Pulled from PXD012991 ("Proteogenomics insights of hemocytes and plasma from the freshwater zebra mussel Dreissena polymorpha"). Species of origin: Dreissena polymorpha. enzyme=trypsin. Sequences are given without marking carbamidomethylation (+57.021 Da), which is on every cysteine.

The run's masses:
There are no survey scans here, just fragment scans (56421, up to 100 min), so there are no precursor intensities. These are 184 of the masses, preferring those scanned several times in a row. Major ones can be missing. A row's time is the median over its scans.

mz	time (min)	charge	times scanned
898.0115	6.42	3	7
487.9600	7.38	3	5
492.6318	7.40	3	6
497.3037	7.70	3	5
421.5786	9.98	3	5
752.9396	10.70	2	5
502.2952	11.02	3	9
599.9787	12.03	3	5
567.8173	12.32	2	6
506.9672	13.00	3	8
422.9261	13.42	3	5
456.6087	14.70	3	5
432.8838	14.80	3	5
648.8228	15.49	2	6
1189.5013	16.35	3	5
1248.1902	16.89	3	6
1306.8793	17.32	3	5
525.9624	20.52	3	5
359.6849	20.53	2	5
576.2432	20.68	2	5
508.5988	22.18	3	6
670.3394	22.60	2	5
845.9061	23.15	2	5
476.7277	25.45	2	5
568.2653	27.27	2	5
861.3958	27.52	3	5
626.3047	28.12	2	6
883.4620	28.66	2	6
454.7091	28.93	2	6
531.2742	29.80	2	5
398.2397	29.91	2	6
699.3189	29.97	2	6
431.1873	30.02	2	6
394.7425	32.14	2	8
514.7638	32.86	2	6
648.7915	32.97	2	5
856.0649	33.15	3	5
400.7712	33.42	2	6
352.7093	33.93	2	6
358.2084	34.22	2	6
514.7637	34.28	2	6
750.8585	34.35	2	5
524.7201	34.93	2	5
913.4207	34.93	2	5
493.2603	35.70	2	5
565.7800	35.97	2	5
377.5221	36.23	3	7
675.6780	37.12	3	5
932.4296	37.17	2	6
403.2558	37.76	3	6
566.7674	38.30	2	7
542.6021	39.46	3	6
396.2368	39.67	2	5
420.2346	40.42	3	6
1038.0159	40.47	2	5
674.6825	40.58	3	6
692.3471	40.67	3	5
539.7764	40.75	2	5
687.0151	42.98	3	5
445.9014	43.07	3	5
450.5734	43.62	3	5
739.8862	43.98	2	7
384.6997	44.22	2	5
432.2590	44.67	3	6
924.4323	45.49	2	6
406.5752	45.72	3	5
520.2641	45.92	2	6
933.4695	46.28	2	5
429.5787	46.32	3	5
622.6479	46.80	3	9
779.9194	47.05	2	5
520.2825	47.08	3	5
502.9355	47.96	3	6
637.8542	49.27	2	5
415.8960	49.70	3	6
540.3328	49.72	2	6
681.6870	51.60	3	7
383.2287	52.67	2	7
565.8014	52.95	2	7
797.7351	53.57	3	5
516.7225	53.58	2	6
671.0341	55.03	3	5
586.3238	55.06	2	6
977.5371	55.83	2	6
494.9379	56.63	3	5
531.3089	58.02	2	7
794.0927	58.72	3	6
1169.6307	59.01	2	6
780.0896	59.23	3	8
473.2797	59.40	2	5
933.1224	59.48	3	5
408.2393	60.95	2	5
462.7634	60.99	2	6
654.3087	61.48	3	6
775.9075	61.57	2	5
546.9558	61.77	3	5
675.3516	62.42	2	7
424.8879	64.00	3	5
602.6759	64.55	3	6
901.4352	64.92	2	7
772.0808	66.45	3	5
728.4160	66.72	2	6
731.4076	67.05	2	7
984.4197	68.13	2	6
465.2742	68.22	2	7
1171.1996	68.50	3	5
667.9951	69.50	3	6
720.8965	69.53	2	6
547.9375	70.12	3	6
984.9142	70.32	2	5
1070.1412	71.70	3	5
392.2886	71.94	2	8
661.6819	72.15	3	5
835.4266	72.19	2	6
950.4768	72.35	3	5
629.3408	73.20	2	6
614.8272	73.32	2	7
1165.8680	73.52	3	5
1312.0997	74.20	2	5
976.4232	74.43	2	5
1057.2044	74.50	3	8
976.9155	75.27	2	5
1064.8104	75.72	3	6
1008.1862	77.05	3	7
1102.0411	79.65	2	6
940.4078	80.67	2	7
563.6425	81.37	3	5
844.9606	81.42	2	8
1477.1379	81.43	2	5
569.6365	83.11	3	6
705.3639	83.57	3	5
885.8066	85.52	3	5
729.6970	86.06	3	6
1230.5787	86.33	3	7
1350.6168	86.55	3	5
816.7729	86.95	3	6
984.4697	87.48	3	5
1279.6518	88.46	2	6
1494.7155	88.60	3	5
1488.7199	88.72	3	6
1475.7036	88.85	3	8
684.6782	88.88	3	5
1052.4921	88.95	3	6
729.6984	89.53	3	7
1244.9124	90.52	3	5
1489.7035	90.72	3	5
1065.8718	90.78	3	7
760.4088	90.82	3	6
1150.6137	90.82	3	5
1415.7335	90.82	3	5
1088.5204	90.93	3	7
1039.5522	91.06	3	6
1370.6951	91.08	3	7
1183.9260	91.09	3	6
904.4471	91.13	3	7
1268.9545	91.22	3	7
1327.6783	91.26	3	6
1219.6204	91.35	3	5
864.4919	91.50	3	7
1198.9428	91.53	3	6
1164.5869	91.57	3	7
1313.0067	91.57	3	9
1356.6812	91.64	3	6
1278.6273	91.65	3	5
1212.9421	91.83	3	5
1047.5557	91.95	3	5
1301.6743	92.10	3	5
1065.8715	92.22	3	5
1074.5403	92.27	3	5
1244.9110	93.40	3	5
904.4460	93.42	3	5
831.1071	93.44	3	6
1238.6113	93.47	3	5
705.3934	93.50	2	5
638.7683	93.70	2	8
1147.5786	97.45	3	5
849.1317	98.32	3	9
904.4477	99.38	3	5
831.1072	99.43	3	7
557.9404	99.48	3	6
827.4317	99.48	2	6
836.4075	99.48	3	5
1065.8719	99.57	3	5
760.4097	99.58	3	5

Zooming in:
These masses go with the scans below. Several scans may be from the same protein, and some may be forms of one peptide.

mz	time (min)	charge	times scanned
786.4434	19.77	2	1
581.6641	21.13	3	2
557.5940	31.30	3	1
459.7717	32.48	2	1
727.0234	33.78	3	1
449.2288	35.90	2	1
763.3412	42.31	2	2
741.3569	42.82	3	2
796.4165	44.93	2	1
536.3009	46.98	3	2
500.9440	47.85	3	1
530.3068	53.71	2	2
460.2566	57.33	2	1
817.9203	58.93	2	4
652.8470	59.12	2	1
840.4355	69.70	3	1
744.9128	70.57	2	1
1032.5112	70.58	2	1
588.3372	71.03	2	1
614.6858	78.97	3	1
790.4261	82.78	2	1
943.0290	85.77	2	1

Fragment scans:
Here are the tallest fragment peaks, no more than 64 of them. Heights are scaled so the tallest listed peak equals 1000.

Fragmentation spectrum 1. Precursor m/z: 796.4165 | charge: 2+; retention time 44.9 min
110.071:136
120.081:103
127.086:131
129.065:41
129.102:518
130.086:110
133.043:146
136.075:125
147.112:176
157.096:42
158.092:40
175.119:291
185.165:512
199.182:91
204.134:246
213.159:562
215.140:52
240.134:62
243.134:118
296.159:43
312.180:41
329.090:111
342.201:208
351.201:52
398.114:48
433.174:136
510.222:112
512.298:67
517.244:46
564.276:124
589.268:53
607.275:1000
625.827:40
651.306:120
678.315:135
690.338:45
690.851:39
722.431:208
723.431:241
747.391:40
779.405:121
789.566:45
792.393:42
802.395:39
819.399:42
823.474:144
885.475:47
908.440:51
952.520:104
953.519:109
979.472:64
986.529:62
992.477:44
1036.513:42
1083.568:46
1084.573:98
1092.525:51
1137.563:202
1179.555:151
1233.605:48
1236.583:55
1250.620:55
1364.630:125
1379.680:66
Peptide matches:
* VLELTQEKFNADGK (confident, 99%)
Peak annotations: imm F = 120.081 | y1-H2O = 129.102 | y1-NH3 = 130.086 | y1 = 147.112 | a2 = 185.165 | y2 = 204.134 | b2 = 213.159 | b3 = 342.201 | y11++ = 625.827 | y6 = 651.306 | y12++ = 690.338 | y7 = 779.405 | y8 = 908.440 | y9 = 1036.513 | y10 = 1137.563 | y11-NH3 = 1233.605 | y11 = 1250.620 | y12 = 1379.680

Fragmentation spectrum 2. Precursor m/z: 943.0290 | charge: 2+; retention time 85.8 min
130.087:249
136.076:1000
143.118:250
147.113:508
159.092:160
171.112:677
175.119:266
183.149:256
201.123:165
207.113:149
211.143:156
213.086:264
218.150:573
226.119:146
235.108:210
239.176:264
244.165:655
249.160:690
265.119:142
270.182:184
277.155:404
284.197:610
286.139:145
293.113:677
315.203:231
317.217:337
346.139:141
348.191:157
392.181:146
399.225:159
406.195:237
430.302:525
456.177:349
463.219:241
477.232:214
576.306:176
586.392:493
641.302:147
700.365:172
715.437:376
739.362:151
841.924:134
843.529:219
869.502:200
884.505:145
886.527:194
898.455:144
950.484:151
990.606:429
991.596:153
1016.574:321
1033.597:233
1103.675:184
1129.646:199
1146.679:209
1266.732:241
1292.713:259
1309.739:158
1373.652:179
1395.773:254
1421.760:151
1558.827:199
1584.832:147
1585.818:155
Peptide matches:
* VAIYEYLFK[Carbamyl]EGVLVAK (probable, 90%)
Peak annotations: y1-NH3 = 130.087 | imm Y = 136.076 | a2 = 143.118 | y1 = 147.113 | b2 = 171.112 | y2-NH3 = 201.123 | y2 = 218.150 | int(IY-CO) = 249.160 | int(YE-CO) = 265.119 | int(GVL) = 270.182 | int(IY) = 277.155 | b3 = 284.197 | int(EGV) = 286.139 | int(YE) = 293.113 | y3 = 317.217 | int(AIY) = 348.191 | int(EGVL) = 399.225 | int(IYE) = 406.195 | y4 = 430.302 | int(YEY) = 456.177 | int(AIYE) = 477.232 | b5 = 576.306 | y6 = 586.392 | y7 = 715.437 | b6 = 739.362 | y8-NH3 = 869.502 | y8 = 886.527 | y9-NH3 = 1016.574 | y9 = 1033.597 | y10-NH3 = 1129.646 | y10 = 1146.679 | y11-NH3 = 1292.713 | y11 = 1309.739 | y12-NH3 = 1421.760 | y13-NH3 = 1584.832

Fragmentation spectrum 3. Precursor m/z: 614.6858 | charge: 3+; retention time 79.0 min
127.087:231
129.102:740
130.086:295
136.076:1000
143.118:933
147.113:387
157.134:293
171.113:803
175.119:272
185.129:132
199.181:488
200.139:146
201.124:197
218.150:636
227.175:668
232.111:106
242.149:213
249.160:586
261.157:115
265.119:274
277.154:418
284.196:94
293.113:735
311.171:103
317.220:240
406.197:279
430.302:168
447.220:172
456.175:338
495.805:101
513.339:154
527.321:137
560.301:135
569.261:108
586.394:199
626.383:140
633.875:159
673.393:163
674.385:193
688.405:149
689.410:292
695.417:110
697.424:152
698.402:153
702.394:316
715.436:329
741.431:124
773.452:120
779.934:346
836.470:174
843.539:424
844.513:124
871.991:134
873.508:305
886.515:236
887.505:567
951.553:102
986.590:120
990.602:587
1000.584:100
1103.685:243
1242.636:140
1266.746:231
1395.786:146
Compared with scan 2, this peptide measures about 43.01 Da lighter. Recurring here: scan 2's b2, b3, y1, y2, y3, y4, y6 and y7. Moved by the same mass: scan 2's y8 to 843.539, y9 to 990.602, y10 to 1103.685, y11 to 1266.746.
Peptide matches:
* VAIYEYLFKEGVLVAK (confident, 99%)
Peak annotations: y1-H2O = 129.102 | y1-NH3 = 130.086 | imm Y = 136.076 | a2 = 143.118 | y1 = 147.113 | int(AI-CO) = 157.134 | b2 = 171.113 | int(AI) = 185.129 | y2-H2O = 200.139 | y2-NH3 = 201.124 | y2 = 218.150 | int(IY-CO) = 249.160 | int(YE-CO) = 265.119 | int(IY) = 277.154 | b3 = 284.196 | int(YE) = 293.113 | y3 = 317.220 | int(IYE) = 406.197 | y4 = 430.302 | int(YEY) = 456.175 | y9++ = 495.805 | int(IYEY) = 569.261 | y6 = 586.394 | y11++ = 633.875 | y7-H2O = 697.424 | y12++ = 698.402 | y7 = 715.436 | y13++ = 779.934 | y14++ = 836.470 | y8 = 843.539 | y15++ = 871.991 | y9 = 990.602 | y10 = 1103.685 | y11 = 1266.746 | y12 = 1395.786

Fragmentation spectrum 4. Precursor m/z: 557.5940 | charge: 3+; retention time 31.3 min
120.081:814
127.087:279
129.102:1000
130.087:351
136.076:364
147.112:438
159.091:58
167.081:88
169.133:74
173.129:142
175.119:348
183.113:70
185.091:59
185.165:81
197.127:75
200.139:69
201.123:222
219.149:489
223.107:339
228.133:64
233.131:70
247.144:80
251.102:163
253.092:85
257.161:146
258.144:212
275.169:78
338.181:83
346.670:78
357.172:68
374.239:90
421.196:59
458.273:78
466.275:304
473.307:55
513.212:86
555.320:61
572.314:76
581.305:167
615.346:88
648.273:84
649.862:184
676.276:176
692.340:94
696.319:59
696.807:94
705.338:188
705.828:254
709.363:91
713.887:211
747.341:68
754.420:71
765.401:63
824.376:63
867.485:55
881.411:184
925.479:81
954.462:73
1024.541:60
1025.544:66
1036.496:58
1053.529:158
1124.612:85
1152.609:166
Peptide matches:
* M[Oxidation]LHDYIGDQDYRK with an M+1 precursor (confident, 98%)
Peak annotations: y1-H2O = 129.102 | y1-NH3 = 130.087 | imm Y = 136.076 | y1 = 147.112 | b2-CH4SO = 197.127 | a2 = 233.131 | y5-NH3++ = 346.670 | y3 = 466.275 | b4 = 513.212 | y4 = 581.305 | b5 = 676.276 | y5-NH3 = 692.340 | y11-H2O++ = 696.319 | y11-NH3++ = 696.807 | y5 = 709.363 | y7 = 881.411

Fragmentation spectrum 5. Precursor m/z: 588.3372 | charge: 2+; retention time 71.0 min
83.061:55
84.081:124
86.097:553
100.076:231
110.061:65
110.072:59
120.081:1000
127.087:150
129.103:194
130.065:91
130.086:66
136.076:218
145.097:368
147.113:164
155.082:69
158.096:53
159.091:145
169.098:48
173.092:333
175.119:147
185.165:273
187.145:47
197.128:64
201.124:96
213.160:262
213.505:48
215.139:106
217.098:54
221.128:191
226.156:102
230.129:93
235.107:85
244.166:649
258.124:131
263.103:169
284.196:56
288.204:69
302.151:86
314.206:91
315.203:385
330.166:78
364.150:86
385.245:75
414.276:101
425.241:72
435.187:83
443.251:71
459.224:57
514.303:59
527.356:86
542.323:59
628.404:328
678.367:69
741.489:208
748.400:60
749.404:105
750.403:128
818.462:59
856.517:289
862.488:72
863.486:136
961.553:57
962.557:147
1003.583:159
Peptide matches:
* ATFDITLVAPK (confident, 99%)
Peak annotations: imm K-NH3 = 84.081 | imm L/I = 86.097 | imm F = 120.081 | y1-H2O = 129.103 | y1-NH3 = 130.086 | a2 = 145.097 | y1 = 147.113 | b2-H2O = 155.082 | int(AP) = 169.098 | b2 = 173.092 | int(LV-CO) = 185.165 | int(IT-CO) = 187.145 | int(IT-H2O) = 197.128 | int(LV) = 213.160 | int(IT) = 215.139 | y2-H2O = 226.156 | int(FD-CO) = 235.107 | y2 = 244.166 | int(FD) = 263.103 | int(LVA) = 284.196 | b3-H2O = 302.151 | int(TLV) = 314.206 | y3 = 315.203 | int(DIT) = 330.166 | int(TFD) = 364.150 | int(TLVA) = 385.245 | y4 = 414.276 | b4 = 435.187 | int(DITL) = 443.251 | y5 = 527.356 | y6 = 628.404 | y7 = 741.489 | y8 = 856.517 | y9 = 1003.583

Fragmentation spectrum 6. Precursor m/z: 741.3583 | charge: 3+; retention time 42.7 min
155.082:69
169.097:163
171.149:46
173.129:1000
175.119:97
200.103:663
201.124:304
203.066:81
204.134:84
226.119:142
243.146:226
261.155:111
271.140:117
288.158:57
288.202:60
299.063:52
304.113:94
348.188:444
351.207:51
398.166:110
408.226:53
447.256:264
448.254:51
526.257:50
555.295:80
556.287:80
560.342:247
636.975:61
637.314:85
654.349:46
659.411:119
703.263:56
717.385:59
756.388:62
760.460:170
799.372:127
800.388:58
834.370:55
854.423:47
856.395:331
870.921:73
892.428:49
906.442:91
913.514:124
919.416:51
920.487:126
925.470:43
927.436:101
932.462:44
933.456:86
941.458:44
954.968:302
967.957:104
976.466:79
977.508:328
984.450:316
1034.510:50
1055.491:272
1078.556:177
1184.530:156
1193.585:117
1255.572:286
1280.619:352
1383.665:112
Peptide matches: no confident match

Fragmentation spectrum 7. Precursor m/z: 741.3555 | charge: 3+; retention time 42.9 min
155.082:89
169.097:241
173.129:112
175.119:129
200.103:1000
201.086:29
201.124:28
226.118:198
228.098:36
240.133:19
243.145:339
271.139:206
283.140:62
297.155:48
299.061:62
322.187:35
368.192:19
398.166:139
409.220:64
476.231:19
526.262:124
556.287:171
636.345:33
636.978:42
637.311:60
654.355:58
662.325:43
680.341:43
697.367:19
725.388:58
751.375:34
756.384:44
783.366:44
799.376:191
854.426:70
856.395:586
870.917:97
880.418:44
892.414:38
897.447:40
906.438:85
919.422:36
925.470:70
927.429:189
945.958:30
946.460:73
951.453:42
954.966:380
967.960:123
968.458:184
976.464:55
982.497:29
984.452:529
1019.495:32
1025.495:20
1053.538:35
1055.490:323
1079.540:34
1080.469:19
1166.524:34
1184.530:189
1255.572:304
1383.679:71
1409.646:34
Peptide matches:
* AAGAPAGGDK[Carbamyl]KAEAGAGGGEFSFR (unlikely, 30%)
* AAGAPAGGDKK[Carbamyl]AEAGAGGGEFSFR (unlikely, 20%)
Positional isomers that this scan does not fully resolve.
Peak annotations (best match): int(AP) = 169.097 | y1 = 175.119 | b3 = 200.103 | int(AE) = 201.086 | int(GAP) = 226.118 | int(APA) = 240.133 | a4 = 243.145 | b4 = 271.139 | int(PAGG) = 283.140 | int(AGAP) = 297.155 | y2 = 322.187 | b5 = 368.192 | int(PAGGD) = 398.166 | y3 = 409.220 | y4 = 556.287 | y7 = 799.376 | y8 = 856.395 | y18++ = 892.414 | y19-NH3++ = 919.422 | y9 = 927.429 | y20-NH3++ = 967.960 | y20-NH3++ 13C = 968.458 | y20++ = 976.464 | y10 = 984.452 | y11 = 1055.490 | y12-H2O = 1166.524 | y12 = 1184.530 | y13 = 1255.572 | y14 = 1383.679

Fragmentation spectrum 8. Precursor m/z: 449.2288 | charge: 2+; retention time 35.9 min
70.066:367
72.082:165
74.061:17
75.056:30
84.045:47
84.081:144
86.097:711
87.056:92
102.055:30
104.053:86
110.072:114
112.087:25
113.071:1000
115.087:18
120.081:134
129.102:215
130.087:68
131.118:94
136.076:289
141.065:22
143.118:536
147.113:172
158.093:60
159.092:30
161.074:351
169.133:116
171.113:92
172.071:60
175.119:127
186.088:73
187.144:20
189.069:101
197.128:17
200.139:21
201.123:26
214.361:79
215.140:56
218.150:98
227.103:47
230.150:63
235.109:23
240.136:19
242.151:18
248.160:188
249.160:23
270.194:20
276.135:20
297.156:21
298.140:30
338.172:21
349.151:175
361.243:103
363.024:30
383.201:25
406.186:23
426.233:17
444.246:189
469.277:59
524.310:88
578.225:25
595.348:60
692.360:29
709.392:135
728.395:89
Peptide matches:
* GMNAYLTK (confident, 99%)
Peak annotations: imm T = 74.061 | imm K-NH3 = 84.081 | imm L/I = 86.097 | imm N = 87.056 | imm M = 104.053 | y1-H2O = 129.102 | y1-NH3 = 130.087 | imm Y = 136.076 | y1 = 147.113 | a2 = 161.074 | b2 = 189.069 | y2-H2O = 230.150 | y2 = 248.160 | int(NAY) = 349.151 | y3 = 361.243 | y4 = 524.310 | y5 = 595.348 | y6-NH3 = 692.360 | y6 = 709.392

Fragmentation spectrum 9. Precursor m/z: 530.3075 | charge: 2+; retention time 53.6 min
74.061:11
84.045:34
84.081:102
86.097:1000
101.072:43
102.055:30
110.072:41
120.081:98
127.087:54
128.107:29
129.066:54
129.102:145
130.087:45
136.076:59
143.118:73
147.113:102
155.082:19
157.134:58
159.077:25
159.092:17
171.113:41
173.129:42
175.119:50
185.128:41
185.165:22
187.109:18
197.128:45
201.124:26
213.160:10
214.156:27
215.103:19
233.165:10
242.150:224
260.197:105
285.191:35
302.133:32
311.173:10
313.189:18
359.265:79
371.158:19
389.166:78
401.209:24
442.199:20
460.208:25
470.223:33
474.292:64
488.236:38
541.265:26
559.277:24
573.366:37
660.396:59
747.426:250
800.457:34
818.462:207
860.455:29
Peptide matches:
* AGLASSVDVLK (confident, 99%)
Peak annotations: imm K-NH3 = 84.081 | imm L/I = 86.097 | a2 = 101.072 | b2 = 129.066 | y1-H2O = 129.102 | y1-NH3 = 130.087 | int(GL-CO) = 143.118 | y1 = 147.113 | int(LA-CO) = 157.134 | int(AS) = 159.077 | int(GL) = 171.113 | int(LA) = 185.128 | int(VL-CO) = 185.165 | int(SV) = 187.109 | int(VL) = 213.160 | a3 = 214.156 | int(VD) = 215.103 | b3 = 242.150 | y2 = 260.197 | a4 = 285.191 | int(SVD) = 302.133 | b4 = 313.189 | y3 = 359.265 | int(SSVD) = 389.166 | y4 = 474.292 | y5 = 573.366 | y6 = 660.396 | y7 = 747.426 | y8-H2O = 800.457 | y8 = 818.462

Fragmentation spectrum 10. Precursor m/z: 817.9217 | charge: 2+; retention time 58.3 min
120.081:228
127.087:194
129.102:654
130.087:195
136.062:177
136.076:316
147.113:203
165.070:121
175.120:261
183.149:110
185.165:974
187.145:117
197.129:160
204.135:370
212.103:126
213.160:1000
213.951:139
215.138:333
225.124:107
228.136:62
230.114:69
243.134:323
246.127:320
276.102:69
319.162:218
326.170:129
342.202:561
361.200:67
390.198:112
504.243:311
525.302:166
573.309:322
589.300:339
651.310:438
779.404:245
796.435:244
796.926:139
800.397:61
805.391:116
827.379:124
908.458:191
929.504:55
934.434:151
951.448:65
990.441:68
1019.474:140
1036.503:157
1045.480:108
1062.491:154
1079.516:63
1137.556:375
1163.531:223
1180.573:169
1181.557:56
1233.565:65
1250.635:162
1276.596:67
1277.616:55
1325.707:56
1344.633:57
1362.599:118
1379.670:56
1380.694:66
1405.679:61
Peptide matches:
* VLELTQEK[Carbamyl]FNADGK (possible, 45%)
Peak annotations: imm F = 120.081 | y1-H2O = 129.102 | y1-NH3 = 130.087 | y1 = 147.113 | a2 = 185.165 | int(LT-CO) = 187.145 | int(LT-H2O) = 197.129 | y2 = 204.135 | int(TQ-H2O) = 212.103 | b2 = 213.160 | int(LT) = 215.138 | int(LE-H2O) = 225.124 | int(TQ) = 230.114 | int(LE) = 243.134 | y3 = 319.162 | b3 = 342.202 | y4 = 390.198 | y5 = 504.243 | y6 = 651.310 | y7-NH3 = 805.391 | y8-NH3 = 934.434 | y8 = 951.448 | y9-NH3 = 1062.491 | y9 = 1079.516 | y10-NH3 = 1163.531 | y10 = 1180.573

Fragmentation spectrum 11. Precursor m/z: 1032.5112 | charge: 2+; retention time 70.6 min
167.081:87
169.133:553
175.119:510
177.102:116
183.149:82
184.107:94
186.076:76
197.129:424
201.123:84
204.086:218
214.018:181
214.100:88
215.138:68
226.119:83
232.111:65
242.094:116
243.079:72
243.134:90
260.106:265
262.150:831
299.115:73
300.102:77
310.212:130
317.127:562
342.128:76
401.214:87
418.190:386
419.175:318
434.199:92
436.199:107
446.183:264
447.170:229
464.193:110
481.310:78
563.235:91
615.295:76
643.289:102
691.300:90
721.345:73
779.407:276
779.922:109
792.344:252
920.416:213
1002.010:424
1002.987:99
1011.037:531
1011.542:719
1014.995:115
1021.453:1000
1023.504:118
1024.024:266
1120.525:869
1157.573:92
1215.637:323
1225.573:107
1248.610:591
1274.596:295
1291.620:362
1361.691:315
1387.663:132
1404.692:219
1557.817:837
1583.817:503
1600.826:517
Peptide matches:
* QMGFPVIK[Carbamyl]VTQTQEGDSR (probable, 90%)
Peak annotations: int(PV-CO) = 169.133 | y1 = 175.119 | int(PV) = 197.129 | int(VT) = 201.123 | a2 = 232.111 | b2-H2O = 242.094 | b2-NH3 = 243.079 | b2 = 260.106 | y2 = 262.150 | b3-H2O = 299.115 | b3-NH3 = 300.102 | int(PVI) = 310.212 | b3 = 317.127 | int(GFPV) = 401.214 | y4 = 434.199 | a4 = 436.199 | b4-H2O = 446.183 | b4-NH3 = 447.170 | b4 = 464.193 | int(PVIK[Carbamyl]) = 481.310 | y5 = 563.235 | b6-NH3 = 643.289 | y6 = 691.300 | y7 = 792.344 | y9 = 1021.453 | precursor-H2O++ = 1023.504 | y10 = 1120.525 | y11-NH3 = 1274.596 | y11 = 1291.620 | y12-NH3 = 1387.663 | y12 = 1404.692 | y14 = 1600.826

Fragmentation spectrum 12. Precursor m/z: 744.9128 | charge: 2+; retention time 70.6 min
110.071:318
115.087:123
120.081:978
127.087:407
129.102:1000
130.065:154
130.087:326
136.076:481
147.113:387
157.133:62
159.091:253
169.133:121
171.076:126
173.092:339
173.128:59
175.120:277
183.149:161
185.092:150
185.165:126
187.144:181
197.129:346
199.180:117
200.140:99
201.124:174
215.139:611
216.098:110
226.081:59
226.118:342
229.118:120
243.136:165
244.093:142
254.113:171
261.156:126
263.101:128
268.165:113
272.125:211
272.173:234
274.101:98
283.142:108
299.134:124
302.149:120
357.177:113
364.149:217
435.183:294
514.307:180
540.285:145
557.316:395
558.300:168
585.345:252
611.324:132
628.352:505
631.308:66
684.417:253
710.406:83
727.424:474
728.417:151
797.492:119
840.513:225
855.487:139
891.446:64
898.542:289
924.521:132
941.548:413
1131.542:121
Relative to scan 5, the neutral mass is about 313.15 Da heavier. Recurring here: that scan's b2 and b4. Moved by the same mass: scan 5's y2 to 557.316 (y4 here), y3 to 628.352 (y5 here), y4 to 727.424 (y6 here), y5 to 840.513 (y7 here), y6 to 941.548 (y8 here).
Peptide matches:
* ATFDITLVAPK[Carbamyl]NR (probable, 90%)
Peak annotations: imm F = 120.081 | b2 = 173.092 | y1 = 175.120 | int(VAP) = 268.165 | b3-H2O = 302.149 | int(TFD) = 364.149 | b4 = 435.183 | y4-NH3 = 540.285 | y4 = 557.316 | y10++ = 585.345 | y5-NH3 = 611.324 | y5 = 628.352 | b6-H2O = 631.308 | y6-NH3 = 710.406 | y6 = 727.424 | y7 = 840.513 | y8-NH3 = 924.521 | y8 = 941.548

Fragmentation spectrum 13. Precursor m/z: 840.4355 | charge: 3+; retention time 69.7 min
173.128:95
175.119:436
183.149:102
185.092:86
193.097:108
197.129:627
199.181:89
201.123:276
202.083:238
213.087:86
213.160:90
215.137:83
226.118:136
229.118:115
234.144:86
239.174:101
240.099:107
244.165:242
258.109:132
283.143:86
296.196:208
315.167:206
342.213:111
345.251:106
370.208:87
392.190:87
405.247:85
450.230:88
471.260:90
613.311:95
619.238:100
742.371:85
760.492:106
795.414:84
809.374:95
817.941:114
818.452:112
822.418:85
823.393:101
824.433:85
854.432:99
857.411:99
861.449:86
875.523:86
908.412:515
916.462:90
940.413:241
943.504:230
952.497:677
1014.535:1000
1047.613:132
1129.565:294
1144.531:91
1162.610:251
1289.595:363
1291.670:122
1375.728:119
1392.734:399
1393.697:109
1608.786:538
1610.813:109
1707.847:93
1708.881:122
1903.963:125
Peptide matches:
* VALSNMPVVSETEDTADSSLKVVK (probable, 90%)
Peak annotations: y3++ = 173.128 | int(PVV) = 296.196 | int(LSN) = 315.167 | y3 = 345.251 | y7 = 760.492 | b8-NH3 = 795.414 | y16++ = 854.432 | y8 = 875.523 | y18-H2O++ = 943.504 | y18++ = 952.497 | y10 = 1047.613 | y11 = 1162.610 | y12 = 1291.670 | y13 = 1392.734 | y15 = 1608.786 | y16 = 1707.847 | y18 = 1903.963

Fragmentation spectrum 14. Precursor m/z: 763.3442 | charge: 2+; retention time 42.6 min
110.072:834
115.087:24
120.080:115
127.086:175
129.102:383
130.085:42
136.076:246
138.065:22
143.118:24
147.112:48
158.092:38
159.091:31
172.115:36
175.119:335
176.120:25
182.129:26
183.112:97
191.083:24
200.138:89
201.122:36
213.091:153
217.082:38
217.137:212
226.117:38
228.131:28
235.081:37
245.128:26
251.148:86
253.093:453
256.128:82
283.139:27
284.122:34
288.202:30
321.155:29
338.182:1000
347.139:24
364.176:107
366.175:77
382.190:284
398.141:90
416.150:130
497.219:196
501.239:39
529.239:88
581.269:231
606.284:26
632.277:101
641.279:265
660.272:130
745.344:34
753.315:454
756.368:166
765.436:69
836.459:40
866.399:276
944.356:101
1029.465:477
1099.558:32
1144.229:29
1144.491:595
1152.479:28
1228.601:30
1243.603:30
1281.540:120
Peptide matches:
* MLHDYIGDQDYR (confident, 99%)
Peak annotations: imm H = 110.072 | imm Y = 136.076 | y1-NH3 = 158.092 | y1 = 175.119 | a2 = 217.137 | b2 = 245.128 | int(LH) = 251.148 | int(HD) = 253.093 | y2-NH3 = 321.155 | y2 = 338.182 | b3-H2O = 364.176 | int(LHD) = 366.175 | b3 = 382.190 | b4 = 497.219 | int(LHDY) = 529.239 | y4 = 581.269 | y10-H2O++ = 632.277 | y10++ = 641.279 | y6 = 753.315 | y7 = 866.399 | y8 = 1029.465 | y9 = 1144.491 | y10 = 1281.540

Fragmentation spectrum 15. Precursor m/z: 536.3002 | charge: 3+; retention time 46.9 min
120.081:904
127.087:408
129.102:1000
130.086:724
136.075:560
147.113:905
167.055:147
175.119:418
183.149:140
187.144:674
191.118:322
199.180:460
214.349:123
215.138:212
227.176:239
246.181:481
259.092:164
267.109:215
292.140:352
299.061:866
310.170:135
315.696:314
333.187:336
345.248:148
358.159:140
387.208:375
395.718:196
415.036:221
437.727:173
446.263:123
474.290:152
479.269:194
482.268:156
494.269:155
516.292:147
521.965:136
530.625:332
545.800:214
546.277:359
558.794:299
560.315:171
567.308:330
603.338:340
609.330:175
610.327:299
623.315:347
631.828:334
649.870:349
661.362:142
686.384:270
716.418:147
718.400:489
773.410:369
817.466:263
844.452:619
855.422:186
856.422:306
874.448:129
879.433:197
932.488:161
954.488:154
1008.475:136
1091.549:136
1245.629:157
Peptide matches:
* K[Carbamyl]HRPIDTLEEVVK (possible, 50%)
* [Carbamyl]-KHRPIDTLEEVVK (possible, 40%)
Positional isomers that this scan does not fully resolve.
Peak annotations (best match): y1-H2O = 129.102 | y1-NH3 = 130.086 | y1 = 147.113 | y2 = 246.181 | b2-NH3 = 292.140 | y3 = 345.248 | int(EEV) = 358.159 | b6-NH3++ = 387.208 | b6++ = 395.718 | b7-NH3++ = 437.727 | y4 = 474.290 | y12+++ = 479.269 | int(RPID) = 482.268 | b8-NH3++ = 494.269 | precursor-NH3+++ = 530.625 | b9-NH3++ = 558.794 | b9++ = 567.308 | y5 = 603.338 | b10-NH3++ = 623.315 | b10++ = 631.828 | y11++ = 649.870 | y6 = 716.418 | y12++ = 718.400 | b6-NH3 = 773.410 | y7 = 817.466 | b7-NH3 = 874.448 | y8 = 932.488 | b10-NH3 = 1245.629

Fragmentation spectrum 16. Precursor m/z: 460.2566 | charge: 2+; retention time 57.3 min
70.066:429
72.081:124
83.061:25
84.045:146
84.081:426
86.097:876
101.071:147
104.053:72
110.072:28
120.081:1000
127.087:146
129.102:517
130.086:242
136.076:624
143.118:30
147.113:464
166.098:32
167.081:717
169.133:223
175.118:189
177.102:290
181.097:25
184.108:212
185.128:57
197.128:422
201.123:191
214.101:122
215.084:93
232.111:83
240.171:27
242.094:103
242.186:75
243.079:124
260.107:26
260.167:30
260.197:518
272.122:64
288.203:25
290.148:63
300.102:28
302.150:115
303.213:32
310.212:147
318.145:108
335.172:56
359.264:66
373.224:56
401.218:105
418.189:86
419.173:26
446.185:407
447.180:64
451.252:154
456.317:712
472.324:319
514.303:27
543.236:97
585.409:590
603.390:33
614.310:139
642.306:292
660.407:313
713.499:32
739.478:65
Relative to scan 11, the neutral mass is about 1144.51 Da lighter. The peaks in common include scan 11's b2. Moved by the same mass: scan 11's y11 to 147.113 (y1 here), y14 to 456.317 (y4 here).
Peptide matches:
* QMGFPVIK (confident, 99%)
Peak annotations: imm P = 70.066 | imm V = 72.081 | imm Q-NH3 = 84.045 | imm K-NH3 = 84.081 | imm L/I = 86.097 | a1 = 101.071 | imm M = 104.053 | imm F = 120.081 | y1-H2O = 129.102 | y1-NH3 = 130.086 | y1 = 147.113 | int(PV-CO) = 169.133 | int(PV) = 197.128 | a2 = 232.111 | b2-H2O = 242.094 | y2-H2O = 242.186 | b2-NH3 = 243.079 | b2 = 260.107 | y2 = 260.197 | b3-NH3 = 300.102 | int(GFP) = 302.150 | int(PVI) = 310.212 | y3 = 359.264 | int(GFPV) = 401.218 | b4-H2O = 446.185 | precursor-H2O++ = 451.252 | y4 = 456.317 | b5-H2O = 543.236 | y5 = 603.390 | b6-H2O = 642.306 | y6 = 660.407

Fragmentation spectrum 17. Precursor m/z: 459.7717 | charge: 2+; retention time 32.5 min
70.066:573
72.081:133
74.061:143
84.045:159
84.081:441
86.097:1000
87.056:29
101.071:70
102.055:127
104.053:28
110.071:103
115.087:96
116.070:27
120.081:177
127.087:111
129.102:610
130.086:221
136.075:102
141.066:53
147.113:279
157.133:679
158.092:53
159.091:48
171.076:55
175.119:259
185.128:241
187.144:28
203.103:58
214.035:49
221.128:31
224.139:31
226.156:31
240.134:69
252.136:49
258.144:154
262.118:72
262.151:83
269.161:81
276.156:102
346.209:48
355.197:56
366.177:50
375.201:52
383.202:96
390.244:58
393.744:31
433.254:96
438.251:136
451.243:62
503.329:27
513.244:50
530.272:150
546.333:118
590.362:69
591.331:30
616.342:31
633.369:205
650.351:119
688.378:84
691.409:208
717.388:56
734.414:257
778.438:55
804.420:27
Peptide matches:
* ALTSLK[Carbamyl]SR (probable, 90%)
Peak annotations: imm T = 74.061 | imm L/I = 86.097 | a2 = 157.133 | y1-NH3 = 158.092 | y1 = 175.119 | b2 = 185.128 | y2 = 262.151 | b4-H2O = 355.197 | y3 = 433.254 | y4 = 546.333 | y5-NH3 = 616.342 | y5 = 633.369 | y6-NH3 = 717.388 | y6 = 734.414

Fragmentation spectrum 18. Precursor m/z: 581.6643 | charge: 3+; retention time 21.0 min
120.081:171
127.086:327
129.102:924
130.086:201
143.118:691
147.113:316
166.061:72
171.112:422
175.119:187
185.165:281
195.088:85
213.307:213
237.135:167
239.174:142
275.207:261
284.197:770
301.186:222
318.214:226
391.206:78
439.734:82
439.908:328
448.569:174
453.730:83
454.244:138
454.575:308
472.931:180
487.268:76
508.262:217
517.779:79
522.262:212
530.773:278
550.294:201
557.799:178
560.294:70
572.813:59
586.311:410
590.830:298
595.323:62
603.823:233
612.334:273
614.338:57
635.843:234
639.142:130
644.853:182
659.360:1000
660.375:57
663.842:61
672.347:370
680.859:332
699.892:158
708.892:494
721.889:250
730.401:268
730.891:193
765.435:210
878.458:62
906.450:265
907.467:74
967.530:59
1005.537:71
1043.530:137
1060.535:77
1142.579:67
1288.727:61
Peptide matches: no confident match

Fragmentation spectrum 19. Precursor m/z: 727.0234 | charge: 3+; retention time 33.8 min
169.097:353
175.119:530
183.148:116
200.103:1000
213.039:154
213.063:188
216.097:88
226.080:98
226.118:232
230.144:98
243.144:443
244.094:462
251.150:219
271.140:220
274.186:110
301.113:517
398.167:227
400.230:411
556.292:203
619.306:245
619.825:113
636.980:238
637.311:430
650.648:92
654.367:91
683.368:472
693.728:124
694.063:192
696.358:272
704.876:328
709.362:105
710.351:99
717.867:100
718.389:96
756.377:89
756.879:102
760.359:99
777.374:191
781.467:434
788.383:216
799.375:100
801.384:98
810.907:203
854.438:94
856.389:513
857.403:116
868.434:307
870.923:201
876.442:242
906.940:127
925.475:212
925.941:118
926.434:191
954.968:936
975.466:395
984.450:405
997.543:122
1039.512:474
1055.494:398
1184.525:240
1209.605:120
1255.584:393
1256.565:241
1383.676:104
Peptide matches:
* AAGAPAGGDKKAEAGAGGGEFSFR (confident, 99%)
Peak annotations: y1 = 175.119 | b3 = 200.103 | int(GAP) = 226.118 | a4 = 243.144 | int(GGE) = 244.094 | b4 = 271.140 | int(AGGD) = 301.113 | int(PAGGD) = 398.167 | y4 = 556.292 | b18-H2O++ = 710.351 | y15++ = 756.377 | y15++ 13C = 756.879 | y7 = 799.375 | y8 = 856.389 | y18++ = 870.923 | y20++ = 954.968 | y10 = 984.450 | y11 = 1055.494 | y12 = 1184.525 | y13 = 1255.584 | y14 = 1383.676

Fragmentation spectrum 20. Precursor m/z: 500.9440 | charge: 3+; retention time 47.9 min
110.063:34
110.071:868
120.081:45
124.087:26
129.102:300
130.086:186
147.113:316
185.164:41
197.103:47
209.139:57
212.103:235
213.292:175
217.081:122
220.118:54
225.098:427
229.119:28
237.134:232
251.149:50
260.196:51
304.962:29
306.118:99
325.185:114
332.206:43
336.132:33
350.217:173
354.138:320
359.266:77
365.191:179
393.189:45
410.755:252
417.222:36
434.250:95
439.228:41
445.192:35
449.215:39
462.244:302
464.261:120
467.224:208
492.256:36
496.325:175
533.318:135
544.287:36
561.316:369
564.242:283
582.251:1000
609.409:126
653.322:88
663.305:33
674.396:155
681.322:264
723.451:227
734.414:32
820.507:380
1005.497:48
Peptide matches:
* HSEIDVPNLHVIK (confident, 99%)
Peak annotations: imm H = 110.071 | y1-H2O = 129.102 | y1-NH3 = 130.086 | y1 = 147.113 | a2 = 197.103 | int(HV-CO) = 209.139 | int(PN) = 212.103 | int(SE) = 217.081 | b2 = 225.098 | int(ID) = 229.119 | int(HV) = 237.134 | int(LH) = 251.149 | y2 = 260.196 | int(PNL) = 325.185 | b3-H2O = 336.132 | int(LHV) = 350.217 | b3 = 354.138 | y3 = 359.266 | int(NLH) = 365.191 | y7++ = 410.755 | a4 = 439.228 | int(SEID) = 445.192 | b4-H2O = 449.215 | int(PNLH) = 462.244 | int(NLHV) = 464.261 | b4 = 467.224 | y4 = 496.325 | int(PNLHV) = 561.316 | b5-H2O = 564.242 | b5 = 582.251 | y5 = 609.409 | a6 = 653.322 | b6-H2O = 663.305 | int(PNLHVI) = 674.396 | b6 = 681.322 | y6 = 723.451 | y7 = 820.507 | b9 = 1005.497

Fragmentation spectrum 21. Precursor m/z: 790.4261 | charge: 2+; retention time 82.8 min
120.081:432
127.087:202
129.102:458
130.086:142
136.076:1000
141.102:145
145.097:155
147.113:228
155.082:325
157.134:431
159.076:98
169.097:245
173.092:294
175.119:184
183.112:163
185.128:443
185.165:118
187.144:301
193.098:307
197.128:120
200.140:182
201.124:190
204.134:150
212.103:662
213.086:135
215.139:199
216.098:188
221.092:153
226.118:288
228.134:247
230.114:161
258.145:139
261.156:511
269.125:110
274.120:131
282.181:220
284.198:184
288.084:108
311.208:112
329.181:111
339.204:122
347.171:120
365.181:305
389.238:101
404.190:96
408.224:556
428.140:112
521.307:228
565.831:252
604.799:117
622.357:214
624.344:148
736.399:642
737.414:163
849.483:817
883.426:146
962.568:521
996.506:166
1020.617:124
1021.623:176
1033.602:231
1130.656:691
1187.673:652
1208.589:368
Peptide matches:
* ATGYGPALLNTLFGGK (confident, 99%)
Peak annotations: imm F = 120.081 | y1-H2O = 129.102 | y1-NH3 = 130.086 | imm Y = 136.076 | int(PA-CO) = 141.102 | a2 = 145.097 | y1 = 147.113 | b2-H2O = 155.082 | int(AL-CO) = 157.134 | int(TG) = 159.076 | int(PA) = 169.097 | b2 = 173.092 | int(AL) = 185.128 | int(TL-CO) = 187.144 | int(GY-CO) = 193.098 | int(TL-H2O) = 197.128 | int(LN-CO) = 200.140 | y2 = 204.134 | b3-H2O = 212.103 | int(TL) = 215.139 | int(NT) = 216.098 | int(GY) = 221.092 | int(GPA) = 226.118 | int(LN) = 228.134 | b3 = 230.114 | y3 = 261.156 | int(PAL) = 282.181 | int(LNT) = 329.181 | int(GPAL) = 339.204 | y4 = 408.224 | y5 = 521.307 | y11++ = 565.831 | y6 = 622.357 | y7 = 736.399 | y8 = 849.483 | y9 = 962.568 | y10 = 1033.602 | y11 = 1130.656 | y12 = 1187.673

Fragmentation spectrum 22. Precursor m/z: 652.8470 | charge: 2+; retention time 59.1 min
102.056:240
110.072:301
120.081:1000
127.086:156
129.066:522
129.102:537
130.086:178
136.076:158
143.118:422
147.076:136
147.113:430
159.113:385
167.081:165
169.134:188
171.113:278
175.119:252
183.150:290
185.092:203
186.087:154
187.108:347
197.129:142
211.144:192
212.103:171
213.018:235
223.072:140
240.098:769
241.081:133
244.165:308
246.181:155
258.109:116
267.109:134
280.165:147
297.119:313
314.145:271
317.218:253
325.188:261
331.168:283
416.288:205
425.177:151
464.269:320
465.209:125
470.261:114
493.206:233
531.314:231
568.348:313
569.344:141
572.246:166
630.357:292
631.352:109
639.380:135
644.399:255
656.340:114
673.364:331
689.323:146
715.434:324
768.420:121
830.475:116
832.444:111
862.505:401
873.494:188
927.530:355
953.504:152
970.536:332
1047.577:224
Peptide matches:
* EQGQFALDVAVK (confident, 99%)
Peak annotations: a1 = 102.056 | imm F = 120.081 | y1-H2O = 129.102 | y1-NH3 = 130.086 | y1 = 147.113 | b2-H2O = 240.098 | b2-NH3 = 241.081 | y2 = 246.181 | b2 = 258.109 | b3-H2O = 297.119 | int(QGQ) = 314.145 | y3 = 317.218 | y4 = 416.288 | b4-H2O = 425.177 | y5 = 531.314 | b5-H2O = 572.246 | y6 = 644.399 | y7 = 715.434 | y8 = 862.505 | y10 = 1047.577

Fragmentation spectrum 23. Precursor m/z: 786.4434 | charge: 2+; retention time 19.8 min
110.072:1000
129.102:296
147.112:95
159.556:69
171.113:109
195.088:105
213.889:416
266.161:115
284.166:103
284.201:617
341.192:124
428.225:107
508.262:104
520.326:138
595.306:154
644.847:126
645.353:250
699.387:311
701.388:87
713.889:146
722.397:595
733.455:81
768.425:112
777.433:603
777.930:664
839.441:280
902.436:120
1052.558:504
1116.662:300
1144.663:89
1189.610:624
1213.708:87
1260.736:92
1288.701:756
Peptide matches:
* GLIVHGRPSGGISGHK (confident, 99%)
Peak annotations: imm H = 110.072 | y1-H2O = 129.102 | y1 = 147.112 | b2 = 171.113 | int(HG) = 195.088 | y2-H2O = 266.161 | b3 = 284.201 | y3 = 341.192 | y4 = 428.225 | b5 = 520.326 | y12++ = 595.306 | b14++ = 644.847 | y14++ = 701.388 | b7 = 733.455 | precursor-H2O++ = 777.433 | precursor-NH3++ = 777.930 | y9 = 839.441 | y11 = 1052.558 | a12 = 1116.662 | b12 = 1144.663 | y12 = 1189.610 | b14 = 1288.701

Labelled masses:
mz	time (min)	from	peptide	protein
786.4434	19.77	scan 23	GLIVHGRPSGGISGHK	Malic enzyme NAD-binding domain-containing protein (A0A9D4CIQ5)
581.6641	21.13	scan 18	unassigned	-
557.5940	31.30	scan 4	M[Oxidation]LHDYIGDQDYRK with an M+1 precursor	Aminopeptidase (A0A9D4DQQ9)
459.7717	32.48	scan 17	ALTSLK[Carbamyl]SR	Plectin/eS10 N-terminal domain-containing protein (A0A9D4MJB4)
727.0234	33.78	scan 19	AAGAPAGGDKKAEAGAGGGEFSFR	Plectin/eS10 N-terminal domain-containing protein (A0A9D4MJB4)
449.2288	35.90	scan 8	GMNAYLTK	Aminopeptidase (A0A9D4DQQ9)
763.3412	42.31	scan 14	MLHDYIGDQDYR	Aminopeptidase (A0A9D4DQQ9)
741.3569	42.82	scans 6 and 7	AAGAPAGGDK[Carbamyl]KAEAGAGGGEFSFR (only a guess)	Plectin/eS10 N-terminal domain-containing protein (A0A9D4MJB4), if the peptide is right
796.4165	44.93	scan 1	VLELTQEKFNADGK	Aminopeptidase (A0A9D4DQQ9)
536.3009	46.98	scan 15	K[Carbamyl]HRPIDTLEEVVK (site uncertain)	Malic enzyme NAD-binding domain-containing protein (A0A9D4CIQ5)
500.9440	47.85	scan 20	HSEIDVPNLHVIK	Plectin/eS10 N-terminal domain-containing protein (A0A9D4MJB4)
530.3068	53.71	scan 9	AGLASSVDVLK	Aminopeptidase (A0A9D4DQQ9)
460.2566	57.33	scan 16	QMGFPVIK	Aminopeptidase (A0A9D4DQQ9)
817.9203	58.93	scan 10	VLELTQEK[Carbamyl]FNADGK (only a guess)	Aminopeptidase (A0A9D4DQQ9), if the peptide is right
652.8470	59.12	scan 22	EQGQFALDVAVK	Aminopeptidase (A0A9D4DQQ9)
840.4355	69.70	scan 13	VALSNMPVVSETEDTADSSLKVVK	Aminopeptidase (A0A9D4DQQ9)
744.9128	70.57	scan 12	ATFDITLVAPK[Carbamyl]NR	Aminopeptidase (A0A9D4DQQ9)
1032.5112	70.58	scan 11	QMGFPVIK[Carbamyl]VTQTQEGDSR	Aminopeptidase (A0A9D4DQQ9)
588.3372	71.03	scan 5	ATFDITLVAPK	Aminopeptidase (A0A9D4DQQ9)
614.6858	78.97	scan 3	VAIYEYLFKEGVLVAK	Plectin/eS10 N-terminal domain-containing protein (A0A9D4MJB4)
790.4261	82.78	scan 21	ATGYGPALLNTLFGGK	Cytosol aminopeptidase domain-containing protein (A0A9D4DXI0)
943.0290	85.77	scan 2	VAIYEYLFK[Carbamyl]EGVLVAK	Plectin/eS10 N-terminal domain-containing protein (A0A9D4MJB4)

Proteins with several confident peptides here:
- Scans 1, 4, 5, 8, 9, 11, 12, 13, 14, 16 and 22: 11 peptides of Aminopeptidase (DPMN_188354, A0A9D4DQQ9). These scans cover residues 237-273, 315-326, 486-506, 539-570 and 667-677 of its 757 residues. Scan 10 may belong here too.
- Scans 2, 3, 17, 19 and 20: 4 peptides of Plectin/eS10 N-terminal domain-containing protein (DPMN_001113, A0A9D4MJB4). These scans cover residues 9-24, 32-52 and 126-149 of its 177 residues. Scan 7 may belong here too.
- Scans 15 and 23: 2 peptides of Malic enzyme NAD-binding domain-containing protein (DPMN_050874, A0A9D4CIQ5). These scans cover residues 22-37 and 43-55 of its 70 residues.